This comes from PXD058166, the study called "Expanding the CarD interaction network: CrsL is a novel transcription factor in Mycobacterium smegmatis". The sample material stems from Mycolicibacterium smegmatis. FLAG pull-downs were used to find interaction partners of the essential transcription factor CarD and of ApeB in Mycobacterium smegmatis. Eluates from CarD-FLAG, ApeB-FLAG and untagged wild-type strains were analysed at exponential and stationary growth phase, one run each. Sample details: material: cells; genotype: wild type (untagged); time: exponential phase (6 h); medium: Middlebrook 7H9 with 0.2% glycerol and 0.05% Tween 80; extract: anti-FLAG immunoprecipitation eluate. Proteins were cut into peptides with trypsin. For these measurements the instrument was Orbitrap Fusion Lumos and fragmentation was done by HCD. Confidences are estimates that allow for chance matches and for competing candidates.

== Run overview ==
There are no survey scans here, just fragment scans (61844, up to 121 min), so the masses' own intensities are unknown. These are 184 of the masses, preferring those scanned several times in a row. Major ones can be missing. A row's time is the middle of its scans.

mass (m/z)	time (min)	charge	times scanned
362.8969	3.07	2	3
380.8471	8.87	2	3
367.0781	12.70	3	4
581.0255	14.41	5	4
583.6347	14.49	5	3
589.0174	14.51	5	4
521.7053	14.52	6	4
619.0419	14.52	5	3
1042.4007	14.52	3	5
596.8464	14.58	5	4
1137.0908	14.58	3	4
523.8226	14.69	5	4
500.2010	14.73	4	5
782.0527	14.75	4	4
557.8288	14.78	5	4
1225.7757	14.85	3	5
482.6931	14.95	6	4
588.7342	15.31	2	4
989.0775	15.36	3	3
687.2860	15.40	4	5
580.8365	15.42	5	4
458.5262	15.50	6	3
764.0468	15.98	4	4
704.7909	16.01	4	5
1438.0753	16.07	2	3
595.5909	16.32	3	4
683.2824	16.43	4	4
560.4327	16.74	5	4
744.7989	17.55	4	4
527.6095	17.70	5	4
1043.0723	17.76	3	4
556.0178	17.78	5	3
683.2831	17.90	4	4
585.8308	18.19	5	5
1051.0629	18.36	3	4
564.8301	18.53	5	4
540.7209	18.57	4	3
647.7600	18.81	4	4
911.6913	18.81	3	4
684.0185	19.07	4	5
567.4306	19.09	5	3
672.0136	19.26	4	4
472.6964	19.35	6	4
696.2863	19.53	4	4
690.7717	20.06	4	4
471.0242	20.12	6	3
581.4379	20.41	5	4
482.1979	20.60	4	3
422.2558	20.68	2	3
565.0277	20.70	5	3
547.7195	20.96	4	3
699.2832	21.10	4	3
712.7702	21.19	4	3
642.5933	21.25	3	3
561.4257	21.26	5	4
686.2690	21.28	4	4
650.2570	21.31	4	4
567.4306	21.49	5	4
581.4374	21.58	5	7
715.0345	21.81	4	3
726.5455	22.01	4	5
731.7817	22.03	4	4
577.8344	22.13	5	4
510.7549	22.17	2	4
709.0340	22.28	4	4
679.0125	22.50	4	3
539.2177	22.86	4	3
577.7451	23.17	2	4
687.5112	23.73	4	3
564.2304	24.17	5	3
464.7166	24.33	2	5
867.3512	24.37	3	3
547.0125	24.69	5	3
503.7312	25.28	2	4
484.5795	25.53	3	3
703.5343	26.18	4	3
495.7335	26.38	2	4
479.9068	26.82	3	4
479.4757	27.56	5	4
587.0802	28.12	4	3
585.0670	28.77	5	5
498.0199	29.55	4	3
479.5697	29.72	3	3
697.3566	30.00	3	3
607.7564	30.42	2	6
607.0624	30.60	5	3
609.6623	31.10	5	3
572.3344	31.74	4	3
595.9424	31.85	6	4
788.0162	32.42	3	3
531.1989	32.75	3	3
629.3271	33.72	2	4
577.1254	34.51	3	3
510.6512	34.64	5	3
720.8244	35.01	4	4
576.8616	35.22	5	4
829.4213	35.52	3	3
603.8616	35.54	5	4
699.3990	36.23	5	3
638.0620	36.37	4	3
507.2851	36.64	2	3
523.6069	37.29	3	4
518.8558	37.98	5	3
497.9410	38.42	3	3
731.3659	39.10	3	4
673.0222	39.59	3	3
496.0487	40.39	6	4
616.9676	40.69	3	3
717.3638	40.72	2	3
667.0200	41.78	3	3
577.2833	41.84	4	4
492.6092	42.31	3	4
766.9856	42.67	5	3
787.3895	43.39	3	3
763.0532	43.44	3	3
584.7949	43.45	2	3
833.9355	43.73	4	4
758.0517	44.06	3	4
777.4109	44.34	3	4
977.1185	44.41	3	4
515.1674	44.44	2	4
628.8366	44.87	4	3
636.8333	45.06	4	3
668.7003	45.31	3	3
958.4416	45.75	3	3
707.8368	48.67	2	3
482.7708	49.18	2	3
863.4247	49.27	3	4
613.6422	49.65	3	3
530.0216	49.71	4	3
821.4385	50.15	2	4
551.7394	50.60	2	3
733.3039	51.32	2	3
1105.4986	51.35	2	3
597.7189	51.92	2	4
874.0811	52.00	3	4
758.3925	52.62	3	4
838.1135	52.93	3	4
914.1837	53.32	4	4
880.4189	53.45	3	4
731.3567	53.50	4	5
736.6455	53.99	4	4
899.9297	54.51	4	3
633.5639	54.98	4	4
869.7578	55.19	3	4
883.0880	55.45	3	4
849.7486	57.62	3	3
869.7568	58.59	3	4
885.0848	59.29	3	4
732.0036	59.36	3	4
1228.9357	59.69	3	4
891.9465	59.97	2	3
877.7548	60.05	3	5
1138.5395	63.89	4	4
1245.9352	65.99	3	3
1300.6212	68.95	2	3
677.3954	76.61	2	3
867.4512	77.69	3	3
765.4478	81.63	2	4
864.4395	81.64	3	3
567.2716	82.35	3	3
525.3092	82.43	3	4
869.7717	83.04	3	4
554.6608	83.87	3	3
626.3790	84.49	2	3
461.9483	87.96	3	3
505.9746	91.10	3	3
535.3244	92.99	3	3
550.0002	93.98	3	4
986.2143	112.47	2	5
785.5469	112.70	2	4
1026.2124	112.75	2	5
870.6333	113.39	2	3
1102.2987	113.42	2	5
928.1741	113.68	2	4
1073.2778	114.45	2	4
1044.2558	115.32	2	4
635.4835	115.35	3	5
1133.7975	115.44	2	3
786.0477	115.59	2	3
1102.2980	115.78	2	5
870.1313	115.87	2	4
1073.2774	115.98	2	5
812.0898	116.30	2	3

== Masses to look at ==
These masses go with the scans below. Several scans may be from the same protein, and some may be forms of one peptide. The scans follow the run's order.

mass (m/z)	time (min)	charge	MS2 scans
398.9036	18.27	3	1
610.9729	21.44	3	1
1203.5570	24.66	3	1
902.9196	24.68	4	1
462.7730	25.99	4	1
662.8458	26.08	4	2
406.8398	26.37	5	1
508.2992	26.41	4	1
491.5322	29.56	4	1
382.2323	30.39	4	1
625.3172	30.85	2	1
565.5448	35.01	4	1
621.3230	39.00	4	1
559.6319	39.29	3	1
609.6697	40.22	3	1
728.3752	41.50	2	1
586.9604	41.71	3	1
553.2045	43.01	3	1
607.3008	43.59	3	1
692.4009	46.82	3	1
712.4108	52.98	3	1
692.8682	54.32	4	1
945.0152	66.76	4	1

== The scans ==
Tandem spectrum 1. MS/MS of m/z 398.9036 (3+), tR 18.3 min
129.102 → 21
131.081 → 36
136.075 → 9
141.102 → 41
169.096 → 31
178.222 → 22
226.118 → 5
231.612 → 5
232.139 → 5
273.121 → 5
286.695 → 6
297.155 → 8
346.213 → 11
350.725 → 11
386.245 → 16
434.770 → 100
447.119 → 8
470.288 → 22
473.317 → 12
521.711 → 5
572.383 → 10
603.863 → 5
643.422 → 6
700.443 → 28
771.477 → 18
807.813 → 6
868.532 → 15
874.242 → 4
Assignment: SAPAPAGAVKIGR (prob. 99%)
From: Conserved transmembrane ATP-binding protein ABC transporter (MSMEI_1603, I7G4H0)
Assignments:
129.102 → 21 "unknown"
131.081 → 36 "a(2)"
136.075 → 9 "unknown"
141.102 → 41 "int AP-CO"
169.096 → 31 "int AP"
178.222 → 22 "unknown"
226.118 → 5 "int PAG"
231.612 → 5 "unknown"
232.139 → 5 "y(2)"
273.121 → 5 "unknown"
286.695 → 6 "y(5)^2+"
297.155 → 8 "int APAG"
346.213 → 11 "y(11)^3+"
350.725 → 11 "y(7)^2+"
386.245 → 16 "y(8)^2+"
434.770 → 100 "y(9)^2+"
447.119 → 8 "unknown"
470.288 → 22 "y(10)^2+"
473.317 → 12 "y(4)"
521.711 → 5 "unknown"
572.383 → 10 "y(5)"
603.863 → 5 "unknown"
643.422 → 6 "y(6)"
700.443 → 28 "y(7)"
771.477 → 18 "y(8)"
807.813 → 6 "unknown"
868.532 → 15 "y(9)"
874.242 → 4 "unknown"

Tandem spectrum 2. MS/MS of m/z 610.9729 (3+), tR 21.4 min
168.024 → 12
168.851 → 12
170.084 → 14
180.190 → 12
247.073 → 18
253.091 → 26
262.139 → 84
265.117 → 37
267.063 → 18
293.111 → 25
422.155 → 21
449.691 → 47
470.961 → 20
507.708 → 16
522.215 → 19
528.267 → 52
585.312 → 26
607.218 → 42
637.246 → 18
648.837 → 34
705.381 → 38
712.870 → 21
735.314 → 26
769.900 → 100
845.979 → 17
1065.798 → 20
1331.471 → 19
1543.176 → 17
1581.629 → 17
Assignment: YEELQITAGRHGDSVR (prob. 90%)
From: Keratin, type II cytoskeletal 1 (KRT1, P04264, Homo sapiens) (or a close relative), a common contaminant
Assignments:
168.024 → 12 "unknown"
168.851 → 12 "unknown"
170.084 → 14 "unknown"
180.190 → 12 "unknown"
247.073 → 18 "unknown"
253.091 → 26 "unknown"
262.139 → 84 "unknown"
265.117 → 37 "a(2)"
267.063 → 18 "unknown"
293.111 → 25 "b(2)"
422.155 → 21 "b(3)"
449.691 → 47 "unknown"
470.961 → 20 "unknown"
507.708 → 16 "unknown"
522.215 → 19 "unknown"
528.267 → 52 "y(10)^2+"
585.312 → 26 "unknown"
607.218 → 42 "unknown"
637.246 → 18 "unknown"
648.837 → 34 "y(12)^2+"
705.381 → 38 "y(13)^2+"
712.870 → 21 "unknown"
735.314 → 26 "unknown"
769.900 → 100 "y(14)^2+"
845.979 → 17 "unknown"
1065.798 → 20 "unknown"
1331.471 → 19 "unknown"
1543.176 → 17 "unknown"
1581.629 → 17 "unknown"

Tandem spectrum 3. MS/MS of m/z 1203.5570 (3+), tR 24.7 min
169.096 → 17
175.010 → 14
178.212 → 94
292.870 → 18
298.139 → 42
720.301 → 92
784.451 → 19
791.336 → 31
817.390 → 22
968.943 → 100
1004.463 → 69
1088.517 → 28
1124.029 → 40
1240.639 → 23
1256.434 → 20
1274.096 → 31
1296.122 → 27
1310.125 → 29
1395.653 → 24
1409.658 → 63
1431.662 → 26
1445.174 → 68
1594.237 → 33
Assignment: RSGSAGTTATSTEAGRAATSDAPAAGTAAAAEAPAESTES (prob. 60%)
From: Small ribosomal subunit protein uS3 (rpsC, A0QSD7), if the peptide is right
Assignments:
169.096 → 17 "int AP"
175.010 → 14 "unknown"
178.212 → 94 "unknown"
292.870 → 18 "unknown"
298.139 → 42 "int EAP"
720.301 → 92 "y(7)"
784.451 → 19 "unknown"
791.336 → 31 "y(8)"
817.390 → 22 "b(18)^2+"
968.943 → 100 "b(21)^2+"
1004.463 → 69 "b(22)^2+"
1088.517 → 28 "b(24)^2+"
1124.029 → 40 "b(25)^2+"
1240.639 → 23 "unknown"
1256.434 → 20 "unknown"
1274.096 → 31 "b(29)^2+"
1296.122 → 27 "unknown"
1310.125 → 29 "unknown"
1395.653 → 24 "unknown"
1409.658 → 63 "b(32)^2+"
1431.662 → 26 "unknown"
1445.174 → 68 "b(33)^2+"
1594.237 → 33 "unknown"

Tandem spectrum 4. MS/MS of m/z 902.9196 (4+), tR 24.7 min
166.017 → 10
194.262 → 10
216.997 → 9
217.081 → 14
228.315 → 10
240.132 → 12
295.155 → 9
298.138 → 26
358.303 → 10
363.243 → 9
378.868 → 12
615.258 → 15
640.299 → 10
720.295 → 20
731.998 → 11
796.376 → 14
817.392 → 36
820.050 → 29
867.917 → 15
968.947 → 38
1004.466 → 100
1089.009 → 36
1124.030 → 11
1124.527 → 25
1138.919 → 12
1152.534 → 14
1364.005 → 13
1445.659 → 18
Assignment: RSGSAGTTATSTEAGRAATSDAPAAGTAAAAEAPAESTES (prob. 60%)
From: Small ribosomal subunit protein uS3 (rpsC, A0QSD7), if the peptide is right
Assignments:
166.017 → 10 "unknown"
194.262 → 10 "unknown"
216.997 → 9 "unknown"
217.081 → 14 "y(2)-H2O"
228.315 → 10 "unknown"
240.132 → 12 "int APA"
295.155 → 9 "unknown"
298.138 → 26 "int EAP"
358.303 → 10 "unknown"
363.243 → 9 "unknown"
378.868 → 12 "unknown"
615.258 → 15 "int PAESTE"
640.299 → 10 "unknown"
720.295 → 20 "y(7)"
731.998 → 11 "unknown"
796.376 → 14 "unknown"
817.392 → 36 "b(18)^2+"
820.050 → 29 "unknown"
867.917 → 15 "b(19)^2+"
968.947 → 38 "b(21)^2+"
1004.466 → 100 "b(22)^2+"
1089.009 → 36 "unknown"
1124.030 → 11 "b(25)^2+"
1124.527 → 25 "b(25)^2+ isotope"
1138.919 → 12 "unknown"
1152.534 → 14 "b(26)^2+"
1364.005 → 13 "unknown"
1445.659 → 18 "unknown"

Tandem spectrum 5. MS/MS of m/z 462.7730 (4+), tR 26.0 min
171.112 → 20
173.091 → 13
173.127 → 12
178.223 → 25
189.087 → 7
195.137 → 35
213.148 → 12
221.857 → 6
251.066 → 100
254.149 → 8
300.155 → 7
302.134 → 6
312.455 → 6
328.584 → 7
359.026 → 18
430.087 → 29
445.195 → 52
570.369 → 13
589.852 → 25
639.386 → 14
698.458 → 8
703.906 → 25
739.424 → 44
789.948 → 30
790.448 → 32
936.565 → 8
Assignment: VAVTAEVLEHTKGPKIR (prob. 99%)
From: Large ribosomal subunit protein bL21 (rplU, A0R151)
Assignments:
171.112 → 20 "b(2)"
173.091 → 13 "unknown"
173.127 → 12 "unknown"
178.223 → 25 "unknown"
189.087 → 7 "unknown"
195.137 → 35 "unknown"
213.148 → 12 "unknown"
221.857 → 6 "unknown"
251.066 → 100 "unknown"
254.149 → 8 "unknown"
300.155 → 7 "int AEV"
302.134 → 6 "int TAE"
312.455 → 6 "unknown"
328.584 → 7 "unknown"
359.026 → 18 "unknown"
430.087 → 29 "unknown"
445.195 → 52 "unknown"
570.369 → 13 "y(5)"
589.852 → 25 "y(10)^2+"
639.386 → 14 "y(11)^2+"
698.458 → 8 "y(6)"
703.906 → 25 "y(12)^2+"
739.424 → 44 "y(13)^2+"
789.948 → 30 "y(14)^2+"
790.448 → 32 "y(14)^2+ isotope"
936.565 → 8 "y(8)"

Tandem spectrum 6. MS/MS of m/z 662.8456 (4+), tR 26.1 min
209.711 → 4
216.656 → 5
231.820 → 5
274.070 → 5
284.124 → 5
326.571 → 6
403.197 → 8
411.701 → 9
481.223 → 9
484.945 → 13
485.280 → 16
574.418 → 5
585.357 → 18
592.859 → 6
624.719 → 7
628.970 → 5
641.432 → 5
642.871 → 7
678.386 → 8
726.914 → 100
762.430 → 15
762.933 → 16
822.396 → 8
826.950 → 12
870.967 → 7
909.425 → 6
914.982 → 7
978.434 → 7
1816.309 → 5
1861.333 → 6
Assignment: TPEAPPASASSEAPADLGAPAKTSLRR (prob. 90%)
From: Conserved transmembrane ATP-binding protein ABC transporter (MSMEI_1603, I7G4H0)
Assignments:
209.711 → 4 "unknown"
216.656 → 5 "unknown"
231.820 → 5 "unknown"
274.070 → 5 "unknown"
284.124 → 5 "int PAD"
326.571 → 6 "unknown"
403.197 → 8 "unknown"
411.701 → 9 "unknown"
481.223 → 9 "unknown"
484.945 → 13 "y(14)^3+"
485.280 → 16 "y(14)^3+ isotope"
574.418 → 5 "unknown"
585.357 → 18 "y(11)^2+"
592.859 → 6 "unknown"
624.719 → 7 "unknown"
628.970 → 5 "unknown"
641.432 → 5 "unknown"
642.871 → 7 "y(12)^2+"
678.386 → 8 "y(13)^2+"
726.914 → 100 "y(14)^2+"
762.430 → 15 "y(15)^2+"
762.933 → 16 "y(15)^2+ isotope"
822.396 → 8 "b(9)"
826.950 → 12 "y(16)^2+"
870.967 → 7 "unknown"
909.425 → 6 "b(10)"
914.982 → 7 "unknown"
978.434 → 7 "unknown"
1816.309 → 5 "unknown"
1861.333 → 6 "unknown"

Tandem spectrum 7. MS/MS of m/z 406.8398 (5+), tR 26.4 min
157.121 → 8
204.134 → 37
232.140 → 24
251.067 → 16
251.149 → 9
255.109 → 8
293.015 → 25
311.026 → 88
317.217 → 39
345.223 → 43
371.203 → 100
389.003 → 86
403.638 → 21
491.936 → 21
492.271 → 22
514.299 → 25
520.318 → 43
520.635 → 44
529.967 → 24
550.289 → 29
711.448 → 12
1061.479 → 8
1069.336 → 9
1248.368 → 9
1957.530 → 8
Assignment: DRVRVDIHTARPGIVIGR (prob. 90%)
From: Small ribosomal subunit protein uS3 (rpsC, A0QSD7)
Assignments:
157.121 → 8 "unknown"
204.134 → 37 "unknown"
232.140 → 24 "y(2)"
251.067 → 16 "unknown"
251.149 → 9 "unknown"
255.109 → 8 "b(2)-NH3"
293.015 → 25 "unknown"
311.026 → 88 "unknown"
317.217 → 39 "unknown"
345.223 → 43 "y(3)"
371.203 → 100 "b(3)"
389.003 → 86 "unknown"
403.638 → 21 "unknown"
491.936 → 21 "b(13)^3+"
492.271 → 22 "b(13)^3+ isotope"
514.299 → 25 "unknown"
520.318 → 43 "y(10)^2+"
520.635 → 44 "unknown"
529.967 → 24 "unknown"
550.289 → 29 "unknown"
711.448 → 12 "y(7)"
1061.479 → 8 "unknown"
1069.336 → 9 "unknown"
1248.368 → 9 "unknown"
1957.530 → 8 "unknown"

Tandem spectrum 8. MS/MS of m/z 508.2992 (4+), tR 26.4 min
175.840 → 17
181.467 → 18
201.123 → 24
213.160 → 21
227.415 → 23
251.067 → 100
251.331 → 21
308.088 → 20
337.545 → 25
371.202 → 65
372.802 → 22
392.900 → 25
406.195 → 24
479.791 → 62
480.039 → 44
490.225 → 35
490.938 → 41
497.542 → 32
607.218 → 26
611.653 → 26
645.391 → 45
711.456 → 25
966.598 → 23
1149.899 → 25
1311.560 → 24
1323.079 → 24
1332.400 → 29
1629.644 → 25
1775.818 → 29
Assignment: DRVRVDIHTARPGIVIGR (prob. 60%)
From: Small ribosomal subunit protein uS3 (rpsC, A0QSD7), if the peptide is right
Assignments:
175.840 → 17 "unknown"
181.467 → 18 "unknown"
201.123 → 24 "unknown"
213.160 → 21 "unknown"
227.415 → 23 "unknown"
251.067 → 100 "unknown"
251.331 → 21 "unknown"
308.088 → 20 "unknown"
337.545 → 25 "unknown"
371.202 → 65 "b(3)"
372.802 → 22 "unknown"
392.900 → 25 "y(11)^3+"
406.195 → 24 "unknown"
479.791 → 62 "unknown"
480.039 → 44 "unknown"
490.225 → 35 "unknown"
490.938 → 41 "unknown"
497.542 → 32 "unknown"
607.218 → 26 "unknown"
611.653 → 26 "unknown"
645.391 → 45 "y(12)^2+"
711.456 → 25 "y(7)"
966.598 → 23 "unknown"
1149.899 → 25 "unknown"
1311.560 → 24 "unknown"
1323.079 → 24 "unknown"
1332.400 → 29 "unknown"
1629.644 → 25 "unknown"
1775.818 → 29 "unknown"

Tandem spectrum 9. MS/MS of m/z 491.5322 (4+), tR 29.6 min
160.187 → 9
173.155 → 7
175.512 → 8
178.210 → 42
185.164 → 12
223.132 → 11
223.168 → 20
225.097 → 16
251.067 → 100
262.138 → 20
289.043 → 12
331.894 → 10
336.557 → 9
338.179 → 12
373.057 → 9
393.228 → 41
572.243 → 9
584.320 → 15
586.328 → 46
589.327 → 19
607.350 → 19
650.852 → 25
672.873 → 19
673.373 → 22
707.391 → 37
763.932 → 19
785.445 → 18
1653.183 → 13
Assignment: VLSHIIESSTRVQAPAVR (prob. 90%)
From: EcsC protein family protein (MSMEG_5048, A0R2B0)
Assignments:
160.187 → 9 "unknown"
173.155 → 7 "unknown"
175.512 → 8 "unknown"
178.210 → 42 "unknown"
185.164 → 12 "a(2)"
223.132 → 11 "unknown"
223.168 → 20 "unknown"
225.097 → 16 "unknown"
251.067 → 100 "unknown"
262.138 → 20 "unknown"
289.043 → 12 "unknown"
331.894 → 10 "unknown"
336.557 → 9 "unknown"
338.179 → 12 "int LSH"
373.057 → 9 "unknown"
393.228 → 41 "unknown"
572.243 → 9 "unknown"
584.320 → 15 "y(16)^3+"
586.328 → 46 "y(11)^2+"
589.327 → 19 "unknown"
607.350 → 19 "unknown"
650.852 → 25 "y(12)^2+"
672.873 → 19 "unknown"
673.373 → 22 "unknown"
707.391 → 37 "y(13)^2+"
763.932 → 19 "y(14)^2+"
785.445 → 18 "unknown"
1653.183 → 13 "unknown"

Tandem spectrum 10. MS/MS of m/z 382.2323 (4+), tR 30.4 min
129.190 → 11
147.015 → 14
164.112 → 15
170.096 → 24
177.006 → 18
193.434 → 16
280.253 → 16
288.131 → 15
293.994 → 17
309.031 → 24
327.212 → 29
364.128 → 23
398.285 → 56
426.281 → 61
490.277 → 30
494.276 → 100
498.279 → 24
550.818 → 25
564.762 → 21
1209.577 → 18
Assignment: RVAVLGGNRIPFAR (prob. 90%)
From: 3-ketoacyl-CoA thiolase (MSMEG_0373, A0QPE8)
Assignments:
129.190 → 11 "unknown"
147.015 → 14 "unknown"
164.112 → 15 "b(3)^2+"
170.096 → 24 "unknown"
177.006 → 18 "unknown"
193.434 → 16 "unknown"
280.253 → 16 "unknown"
288.131 → 15 "unknown"
293.994 → 17 "unknown"
309.031 → 24 "unknown"
327.212 → 29 "b(3)"
364.128 → 23 "unknown"
398.285 → 56 "a(4)"
426.281 → 61 "b(4)"
490.277 → 30 "y(4)"
494.276 → 100 "y(9)^2+"
498.279 → 24 "unknown"
550.818 → 25 "y(10)^2+"
564.762 → 21 "unknown"
1209.577 → 18 "unknown"

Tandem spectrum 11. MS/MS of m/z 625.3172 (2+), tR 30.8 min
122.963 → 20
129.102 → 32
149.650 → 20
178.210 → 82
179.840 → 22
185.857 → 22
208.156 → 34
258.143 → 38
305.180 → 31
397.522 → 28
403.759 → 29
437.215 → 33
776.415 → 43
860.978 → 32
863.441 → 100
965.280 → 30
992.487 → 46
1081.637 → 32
Assignment: SGLESSVDGLSAK (prob. 90%)
From: ATP synthase subunit b (atpF, A0R204)
Assignments:
122.963 → 20 "unknown"
129.102 → 32 "y(1)-H2O"
149.650 → 20 "unknown"
178.210 → 82 "unknown"
179.840 → 22 "unknown"
185.857 → 22 "unknown"
208.156 → 34 "unknown"
258.143 → 38 "b(3)"
305.180 → 31 "y(3)"
397.522 → 28 "unknown"
403.759 → 29 "unknown"
437.215 → 33 "unknown"
776.415 → 43 "y(8)"
860.978 → 32 "unknown"
863.441 → 100 "y(9)"
965.280 → 30 "unknown"
992.487 → 46 "y(10)"
1081.637 → 32 "unknown"

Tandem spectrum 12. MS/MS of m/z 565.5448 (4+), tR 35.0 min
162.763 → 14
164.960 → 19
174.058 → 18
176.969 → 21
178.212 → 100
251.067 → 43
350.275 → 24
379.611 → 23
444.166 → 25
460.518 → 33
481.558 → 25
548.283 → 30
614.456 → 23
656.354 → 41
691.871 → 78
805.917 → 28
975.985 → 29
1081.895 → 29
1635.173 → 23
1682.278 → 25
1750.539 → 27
Assignment: RVLETGQREELAPMTPFER (prob. 60%)
From: R3H domain-containing protein (MSMEG_6941, A0R7J6), if the peptide is right
Assignments:
162.763 → 14 "unknown"
164.960 → 19 "unknown"
174.058 → 18 "unknown"
176.969 → 21 "unknown"
178.212 → 100 "unknown"
251.067 → 43 "unknown"
350.275 → 24 "unknown"
379.611 → 23 "unknown"
444.166 → 25 "unknown"
460.518 → 33 "unknown"
481.558 → 25 "unknown"
548.283 → 30 "y(4)"
614.456 → 23 "unknown"
656.354 → 41 "b(11)^2+"
691.871 → 78 "b(12)^2+"
805.917 → 28 "b(14)^2+"
975.985 → 29 "unknown"
1081.895 → 29 "unknown"
1635.173 → 23 "unknown"
1682.278 → 25 "unknown"
1750.539 → 27 "unknown"

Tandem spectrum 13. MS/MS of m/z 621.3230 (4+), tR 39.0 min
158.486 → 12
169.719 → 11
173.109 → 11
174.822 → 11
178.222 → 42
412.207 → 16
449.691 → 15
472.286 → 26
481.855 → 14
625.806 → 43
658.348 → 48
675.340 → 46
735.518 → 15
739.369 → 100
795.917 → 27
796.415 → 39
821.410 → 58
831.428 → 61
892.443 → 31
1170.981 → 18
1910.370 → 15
Assignment: IRTTERDGYSAVQLAYGEISPR (prob. 90%)
From: Large ribosomal subunit protein uL3 (rplC, A0QSD1)
Assignments:
158.486 → 12 "unknown"
169.719 → 11 "unknown"
173.109 → 11 "unknown"
174.822 → 11 "unknown"
178.222 → 42 "unknown"
412.207 → 16 "unknown"
449.691 → 15 "unknown"
472.286 → 26 "b(4)"
481.855 → 14 "unknown"
625.806 → 43 "b(11)^2+"
658.348 → 48 "y(6)"
675.340 → 46 "b(12)^2+"
735.518 → 15 "unknown"
739.369 → 100 "b(13)^2+"
795.917 → 27 "b(14)^2+"
796.415 → 39 "b(14)^2+ isotope"
821.410 → 58 "y(7)"
831.428 → 61 "b(15)^2+"
892.443 → 31 "y(8)"
1170.981 → 18 "unknown"
1910.370 → 15 "unknown"

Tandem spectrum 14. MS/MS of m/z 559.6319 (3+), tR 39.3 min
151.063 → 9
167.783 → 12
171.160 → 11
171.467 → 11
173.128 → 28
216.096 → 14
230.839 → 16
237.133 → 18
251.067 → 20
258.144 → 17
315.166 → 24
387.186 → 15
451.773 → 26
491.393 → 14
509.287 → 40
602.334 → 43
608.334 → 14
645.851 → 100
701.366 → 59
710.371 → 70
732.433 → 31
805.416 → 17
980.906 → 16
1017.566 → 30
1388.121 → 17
Assignment: SGLESSVDGLSAKLASR (prob. 90%)
From: ATP synthase subunit b (atpF, A0R204)
Assignments:
151.063 → 9 "unknown"
167.783 → 12 "unknown"
171.160 → 11 "unknown"
171.467 → 11 "unknown"
173.128 → 28 "unknown"
216.096 → 14 "unknown"
230.839 → 16 "unknown"
237.133 → 18 "unknown"
251.067 → 20 "unknown"
258.144 → 17 "b(3)"
315.166 → 24 "unknown"
387.186 → 15 "b(4)"
451.773 → 26 "y(9)^2+"
491.393 → 14 "unknown"
509.287 → 40 "y(10)^2+"
602.334 → 43 "y(12)^2+"
608.334 → 14 "unknown"
645.851 → 100 "y(13)^2+"
701.366 → 59 "y(14)-H2O^2+"
710.371 → 70 "y(14)^2+"
732.433 → 31 "y(7)"
805.416 → 17 "unknown"
980.906 → 16 "unknown"
1017.566 → 30 "y(10)"
1388.121 → 17 "unknown"

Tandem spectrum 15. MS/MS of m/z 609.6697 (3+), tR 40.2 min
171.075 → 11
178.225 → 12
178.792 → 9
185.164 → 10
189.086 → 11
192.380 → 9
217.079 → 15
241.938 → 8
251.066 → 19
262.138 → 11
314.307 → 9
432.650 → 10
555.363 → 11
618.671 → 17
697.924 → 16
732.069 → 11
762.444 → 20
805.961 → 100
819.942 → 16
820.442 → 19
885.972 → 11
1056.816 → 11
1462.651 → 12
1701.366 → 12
Assignment: SESEGVEPSRRVVILLG (prob. 90%)
From: R3H domain-containing protein (MSMEG_6941, A0R7J6)
Assignments:
171.075 → 11 "unknown"
178.225 → 12 "unknown"
178.792 → 9 "unknown"
185.164 → 10 "unknown"
189.086 → 11 "a(2)"
192.380 → 9 "unknown"
217.079 → 15 "b(2)"
241.938 → 8 "unknown"
251.066 → 19 "unknown"
262.138 → 11 "unknown"
314.307 → 9 "unknown"
432.650 → 10 "unknown"
555.363 → 11 "y(10)^2+"
618.671 → 17 "unknown"
697.924 → 16 "y(13)^2+"
732.069 → 11 "unknown"
762.444 → 20 "y(14)^2+"
805.961 → 100 "y(15)^2+"
819.942 → 16 "b(15)^2+"
820.442 → 19 "b(15)^2+ isotope"
885.972 → 11 "unknown"
1056.816 → 11 "unknown"
1462.651 → 12 "unknown"
1701.366 → 12 "unknown"

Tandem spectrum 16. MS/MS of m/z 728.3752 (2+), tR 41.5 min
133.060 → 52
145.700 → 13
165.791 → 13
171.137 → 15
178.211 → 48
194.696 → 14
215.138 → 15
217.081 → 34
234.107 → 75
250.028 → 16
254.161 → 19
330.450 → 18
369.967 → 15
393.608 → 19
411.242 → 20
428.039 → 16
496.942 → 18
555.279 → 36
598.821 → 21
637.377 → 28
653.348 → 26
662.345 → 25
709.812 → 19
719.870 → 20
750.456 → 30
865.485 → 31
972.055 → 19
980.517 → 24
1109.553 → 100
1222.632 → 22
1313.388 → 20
Assignment: RPALAQLDDELTN (prob. 99%)
From: Lipolytic enzyme, G-D-S-L (MSMEI_3594, I7G3D5)
Assignments:
133.060 → 52 "y(1)"
145.700 → 13 "unknown"
165.791 → 13 "unknown"
171.137 → 15 "unknown"
178.211 → 48 "unknown"
194.696 → 14 "unknown"
215.138 → 15 "int LT"
217.081 → 34 "y(2)-NH3"
234.107 → 75 "y(2)"
250.028 → 16 "unknown"
254.161 → 19 "b(2)"
330.450 → 18 "unknown"
369.967 → 15 "unknown"
393.608 → 19 "unknown"
411.242 → 20 "unknown"
428.039 → 16 "unknown"
496.942 → 18 "unknown"
555.279 → 36 "b(10)^2+"
598.821 → 21 "unknown"
637.377 → 28 "b(6)"
653.348 → 26 "b(12)-H2O^2+"
662.345 → 25 "b(12)^2+"
709.812 → 19 "unknown"
719.870 → 20 "unknown"
750.456 → 30 "b(7)"
865.485 → 31 "b(8)"
972.055 → 19 "unknown"
980.517 → 24 "b(9)"
1109.553 → 100 "b(10)"
1222.632 → 22 "b(11)"
1313.388 → 20 "unknown"

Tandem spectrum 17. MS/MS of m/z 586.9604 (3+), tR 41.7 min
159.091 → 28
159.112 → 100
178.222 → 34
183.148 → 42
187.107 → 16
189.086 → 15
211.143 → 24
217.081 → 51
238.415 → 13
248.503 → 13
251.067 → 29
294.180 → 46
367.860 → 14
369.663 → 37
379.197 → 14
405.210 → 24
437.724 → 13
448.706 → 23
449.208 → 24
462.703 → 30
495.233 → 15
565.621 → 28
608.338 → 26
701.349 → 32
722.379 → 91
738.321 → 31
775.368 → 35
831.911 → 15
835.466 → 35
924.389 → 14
Assignment: TYLSGSEADYQAAVRK (prob. 60%)
From: Coa-transferase (Alpha subunit) (MSMEI_5841, I7GFY8), if the peptide is right
Assignments:
159.091 → 28 "unknown"
159.112 → 100 "unknown"
178.222 → 34 "unknown"
183.148 → 42 "unknown"
187.107 → 16 "unknown"
189.086 → 15 "unknown"
211.143 → 24 "unknown"
217.081 → 51 "unknown"
238.415 → 13 "unknown"
248.503 → 13 "unknown"
251.067 → 29 "unknown"
294.180 → 46 "unknown"
367.860 → 14 "unknown"
369.663 → 37 "unknown"
379.197 → 14 "unknown"
405.210 → 24 "unknown"
437.724 → 13 "unknown"
448.706 → 23 "unknown"
449.208 → 24 "unknown"
462.703 → 30 "unknown"
495.233 → 15 "unknown"
565.621 → 28 "unknown"
608.338 → 26 "unknown"
701.349 → 32 "unknown"
722.379 → 91 "unknown"
738.321 → 31 "b(7)"
775.368 → 35 "unknown"
831.911 → 15 "unknown"
835.466 → 35 "y(7)"
924.389 → 14 "b(9)"

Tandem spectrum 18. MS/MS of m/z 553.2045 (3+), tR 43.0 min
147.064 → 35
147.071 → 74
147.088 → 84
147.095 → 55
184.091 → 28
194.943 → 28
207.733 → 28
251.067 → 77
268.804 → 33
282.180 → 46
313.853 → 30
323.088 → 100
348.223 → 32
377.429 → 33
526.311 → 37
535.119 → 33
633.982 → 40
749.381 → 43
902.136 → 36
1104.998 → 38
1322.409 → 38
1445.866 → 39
Assignment: not identified

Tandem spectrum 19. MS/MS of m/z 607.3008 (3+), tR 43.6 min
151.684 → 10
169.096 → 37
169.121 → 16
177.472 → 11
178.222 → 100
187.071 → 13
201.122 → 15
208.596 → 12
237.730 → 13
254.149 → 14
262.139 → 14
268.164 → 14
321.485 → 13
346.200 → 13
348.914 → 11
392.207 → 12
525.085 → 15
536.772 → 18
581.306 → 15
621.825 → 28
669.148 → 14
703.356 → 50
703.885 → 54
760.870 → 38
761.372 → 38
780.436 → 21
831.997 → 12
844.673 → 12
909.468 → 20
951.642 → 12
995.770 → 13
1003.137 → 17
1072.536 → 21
Assignment: ADIDYGLYEAKTTFGR (prob. 99%)
From: Small ribosomal subunit protein uS3 (rpsC, A0QSD7)
Assignments:
151.684 → 10 "unknown"
169.096 → 37 "unknown"
169.121 → 16 "unknown"
177.472 → 11 "unknown"
178.222 → 100 "unknown"
187.071 → 13 "b(2)"
201.122 → 15 "unknown"
208.596 → 12 "unknown"
237.730 → 13 "unknown"
254.149 → 14 "unknown"
262.139 → 14 "unknown"
268.164 → 14 "unknown"
321.485 → 13 "unknown"
346.200 → 13 "y(6)-H2O^2+"
348.914 → 11 "unknown"
392.207 → 12 "unknown"
525.085 → 15 "unknown"
536.772 → 18 "y(9)^2+"
581.306 → 15 "y(5)"
621.825 → 28 "y(11)^2+"
669.148 → 14 "unknown"
703.356 → 50 "y(12)^2+"
703.885 → 54 "unknown"
760.870 → 38 "y(13)^2+"
761.372 → 38 "y(13)^2+ isotope"
780.436 → 21 "y(7)"
831.997 → 12 "unknown"
844.673 → 12 "unknown"
909.468 → 20 "y(8)"
951.642 → 12 "unknown"
995.770 → 13 "unknown"
1003.137 → 17 "unknown"
1072.536 → 21 "y(9)"

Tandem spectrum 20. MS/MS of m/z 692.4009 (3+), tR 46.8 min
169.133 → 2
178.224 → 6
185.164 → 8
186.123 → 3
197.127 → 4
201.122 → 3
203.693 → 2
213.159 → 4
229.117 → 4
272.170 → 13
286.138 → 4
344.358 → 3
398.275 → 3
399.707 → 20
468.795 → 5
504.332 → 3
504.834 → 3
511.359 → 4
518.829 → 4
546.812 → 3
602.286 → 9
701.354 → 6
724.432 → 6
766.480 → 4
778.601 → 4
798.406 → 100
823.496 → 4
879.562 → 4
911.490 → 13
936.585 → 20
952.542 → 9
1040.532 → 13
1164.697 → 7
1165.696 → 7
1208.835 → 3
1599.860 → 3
Assignment: LVGKLPASLGVEIPVNSEPR (prob. 99%)
From: 3-ketoacyl-CoA thiolase (MSMEG_0373, A0QPE8)
Assignments:
169.133 → 2 "int PV-CO"
178.224 → 6 "unknown"
185.164 → 8 "a(2)"
186.123 → 3 "int GK"
197.127 → 4 "int PV"
201.122 → 3 "int SL"
203.693 → 2 "unknown"
213.159 → 4 "b(2)"
229.117 → 4 "int VE"
272.170 → 13 "y(2)"
286.138 → 4 "int GVE"
344.358 → 3 "unknown"
398.275 → 3 "b(4)"
399.707 → 20 "y(7)^2+"
468.795 → 5 "b(10)^2+"
504.332 → 3 "unknown"
504.834 → 3 "unknown"
511.359 → 4 "b(5)"
518.829 → 4 "unknown"
546.812 → 3 "unknown"
602.286 → 9 "y(5)"
701.354 → 6 "y(6)"
724.432 → 6 "unknown"
766.480 → 4 "b(8)"
778.601 → 4 "unknown"
798.406 → 100 "y(7)"
823.496 → 4 "unknown"
879.562 → 4 "b(9)"
911.490 → 13 "y(8)"
936.585 → 20 "b(10)"
952.542 → 9 "unknown"
1040.532 → 13 "y(9)"
1164.697 → 7 "b(12)"
1165.696 → 7 "b(12) isotope"
1208.835 → 3 "unknown"
1599.860 → 3 "unknown"

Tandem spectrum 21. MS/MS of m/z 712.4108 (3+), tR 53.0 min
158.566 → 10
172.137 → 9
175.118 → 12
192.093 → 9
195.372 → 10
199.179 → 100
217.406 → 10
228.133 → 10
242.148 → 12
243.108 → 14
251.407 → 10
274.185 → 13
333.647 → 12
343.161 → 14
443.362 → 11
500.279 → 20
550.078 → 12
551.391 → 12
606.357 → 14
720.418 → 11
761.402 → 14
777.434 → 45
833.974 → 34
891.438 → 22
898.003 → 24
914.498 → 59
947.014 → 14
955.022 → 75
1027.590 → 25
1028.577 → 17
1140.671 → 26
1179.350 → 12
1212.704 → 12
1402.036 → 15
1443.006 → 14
Assignment: LINGAINDLALITGQKPEVR (prob. 99%)
From: Large ribosomal subunit protein uL5 (rplE, A0QSG1)
Assignments:
158.566 → 10 "unknown"
172.137 → 9 "unknown"
175.118 → 12 "y(1)"
192.093 → 9 "unknown"
195.372 → 10 "unknown"
199.179 → 100 "a(2)"
217.406 → 10 "unknown"
228.133 → 10 "int IN"
242.148 → 12 "int GAI"
243.108 → 14 "int NGA"
251.407 → 10 "unknown"
274.185 → 13 "y(2)"
333.647 → 12 "unknown"
343.161 → 14 "int IND"
443.362 → 11 "unknown"
500.279 → 20 "y(4)"
550.078 → 12 "unknown"
551.391 → 12 "unknown"
606.357 → 14 "y(11)^2+"
720.418 → 11 "y(13)^2+"
761.402 → 14 "unknown"
777.434 → 45 "y(14)^2+"
833.974 → 34 "y(15)^2+"
891.438 → 22 "unknown"
898.003 → 24 "y(17)^2+"
914.498 → 59 "y(8)"
947.014 → 14 "unknown"
955.022 → 75 "y(18)^2+"
1027.590 → 25 "y(9)"
1028.577 → 17 "unknown"
1140.671 → 26 "y(10)"
1179.350 → 12 "unknown"
1212.704 → 12 "unknown"
1402.036 → 15 "unknown"
1443.006 → 14 "unknown"

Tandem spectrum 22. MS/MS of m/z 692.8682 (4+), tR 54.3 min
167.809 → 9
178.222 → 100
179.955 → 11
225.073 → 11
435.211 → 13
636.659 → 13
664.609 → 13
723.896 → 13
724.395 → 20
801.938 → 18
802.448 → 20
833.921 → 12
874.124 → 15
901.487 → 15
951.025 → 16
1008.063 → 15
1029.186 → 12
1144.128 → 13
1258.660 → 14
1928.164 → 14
Assignment: NPESQAQLVAQGVAEQLSNRVAFRR (prob. 60%)
From: Small ribosomal subunit protein uS3 (rpsC, A0QSD7), if the peptide is right
Assignments:
167.809 → 9 "unknown"
178.222 → 100 "unknown"
179.955 → 11 "unknown"
225.073 → 11 "unknown"
435.211 → 13 "unknown"
636.659 → 13 "unknown"
664.609 → 13 "unknown"
723.896 → 13 "y(12)^2+"
724.395 → 20 "y(12)^2+ isotope"
801.938 → 18 "y(14)^2+"
802.448 → 20 "unknown"
833.921 → 12 "unknown"
874.124 → 15 "unknown"
901.487 → 15 "y(16)^2+"
951.025 → 16 "y(17)^2+"
1008.063 → 15 "unknown"
1029.186 → 12 "unknown"
1144.128 → 13 "unknown"
1258.660 → 14 "unknown"
1928.164 → 14 "unknown"

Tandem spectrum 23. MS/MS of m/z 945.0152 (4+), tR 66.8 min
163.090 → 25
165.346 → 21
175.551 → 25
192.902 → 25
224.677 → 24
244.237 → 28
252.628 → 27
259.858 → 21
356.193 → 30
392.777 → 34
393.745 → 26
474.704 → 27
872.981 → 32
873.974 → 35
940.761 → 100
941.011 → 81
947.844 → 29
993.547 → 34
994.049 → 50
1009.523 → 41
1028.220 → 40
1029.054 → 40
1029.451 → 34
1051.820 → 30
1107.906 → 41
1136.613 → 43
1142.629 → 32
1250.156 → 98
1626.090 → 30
Assignment: QVQLNILEVKNPESQAQLVAQGVAEQLSNRVAFR (prob. 60%)
From: Small ribosomal subunit protein uS3 (rpsC, A0QSD7), if the peptide is right
Assignments:
163.090 → 25 "unknown"
165.346 → 21 "unknown"
175.551 → 25 "unknown"
192.902 → 25 "unknown"
224.677 → 24 "unknown"
244.237 → 28 "unknown"
252.628 → 27 "unknown"
259.858 → 21 "unknown"
356.193 → 30 "b(3)"
392.777 → 34 "unknown"
393.745 → 26 "unknown"
474.704 → 27 "unknown"
872.981 → 32 "y(16)^2+"
873.974 → 35 "unknown"
940.761 → 100 "parent-NH3^4+"
941.011 → 81 "parent-NH3^4+ isotope"
947.844 → 29 "unknown"
993.547 → 34 "y(18)^2+"
994.049 → 50 "y(18)^2+ isotope"
1009.523 → 41 "unknown"
1028.220 → 40 "unknown"
1029.054 → 40 "unknown"
1029.451 → 34 "unknown"
1051.820 → 30 "unknown"
1107.906 → 41 "unknown"
1136.613 → 43 "y(21)^2+"
1142.629 → 32 "unknown"
1250.156 → 98 "unknown"
1626.090 → 30 "unknown"

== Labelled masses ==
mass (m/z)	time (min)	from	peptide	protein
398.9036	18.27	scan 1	SAPAPAGAVKIGR	Conserved transmembrane ATP-binding protein ABC transporter (I7G4H0)
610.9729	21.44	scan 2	YEELQITAGRHGDSVR	KRT1 of Homo sapiens (or a close relative), a contaminant
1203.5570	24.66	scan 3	RSGSAGTTATSTEAGRAATSDAPAAGTAAAAEAPAESTES (uncertain)	rpsC, if the peptide is right
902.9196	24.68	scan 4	RSGSAGTTATSTEAGRAATSDAPAAGTAAAAEAPAESTES (uncertain)	rpsC, if the peptide is right
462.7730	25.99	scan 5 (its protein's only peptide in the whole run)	VAVTAEVLEHTKGPKIR	rplU (rests on one peptide)
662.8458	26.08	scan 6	TPEAPPASASSEAPADLGAPAKTSLRR	Conserved transmembrane ATP-binding protein ABC transporter (I7G4H0)
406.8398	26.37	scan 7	DRVRVDIHTARPGIVIGR	rpsC
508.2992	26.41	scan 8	DRVRVDIHTARPGIVIGR (uncertain)	rpsC, if the peptide is right
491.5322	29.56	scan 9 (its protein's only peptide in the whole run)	VLSHIIESSTRVQAPAVR	EcsC protein family protein (A0R2B0) (rests on one peptide)
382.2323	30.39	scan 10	RVAVLGGNRIPFAR	3-ketoacyl-CoA thiolase (A0QPE8)
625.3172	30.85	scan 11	SGLESSVDGLSAK	atpF
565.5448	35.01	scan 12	RVLETGQREELAPMTPFER (uncertain)	R3H domain-containing protein (A0R7J6), if the peptide is right
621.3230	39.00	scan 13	IRTTERDGYSAVQLAYGEISPR	rplC
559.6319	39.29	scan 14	SGLESSVDGLSAKLASR	atpF
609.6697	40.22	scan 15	SESEGVEPSRRVVILLG	R3H domain-containing protein (A0R7J6)
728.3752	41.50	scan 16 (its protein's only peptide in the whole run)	RPALAQLDDELTN	Lipolytic enzyme, G-D-S-L (I7G3D5) (rests on one peptide)
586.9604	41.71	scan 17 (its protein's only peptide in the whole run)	TYLSGSEADYQAAVRK (uncertain)	Coa-transferase (Alpha subunit) (I7GFY8), if the peptide is right (rests on one peptide)
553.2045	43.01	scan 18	no label	-
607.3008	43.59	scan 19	ADIDYGLYEAKTTFGR	rpsC
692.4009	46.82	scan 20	LVGKLPASLGVEIPVNSEPR	3-ketoacyl-CoA thiolase (A0QPE8)
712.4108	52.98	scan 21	LINGAINDLALITGQKPEVR	rplE
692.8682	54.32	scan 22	NPESQAQLVAQGVAEQLSNRVAFRR (uncertain)	rpsC, if the peptide is right
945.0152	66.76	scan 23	QVQLNILEVKNPESQAQLVAQGVAEQLSNRVAFR (uncertain)	rpsC, if the peptide is right

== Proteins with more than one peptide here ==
- Scans 1 and 6: 2 peptides of Conserved transmembrane ATP-binding protein ABC transporter (MSMEI_1603, I7G4H0). These scans cover residues 255-267 and 604-630 of its 902 residues.
- Scans 7 and 19: 2 peptides of Small ribosomal subunit protein uS3 (rpsC, A0QSD7). These scans cover residues 61-78 and 180-195 of its 275 residues. Scans 3, 4, 8, 22 and 23 may belong here too.
- Scans 10 and 20: 2 peptides of 3-ketoacyl-CoA thiolase (MSMEG_0373, A0QPE8). These scans cover residues 8-21 and 153-172 of its 432 residues.
- Scans 11 and 14: 2 peptides of ATP synthase subunit b (atpF, A0R204). These scans cover residues 142-158 of its 170 residues.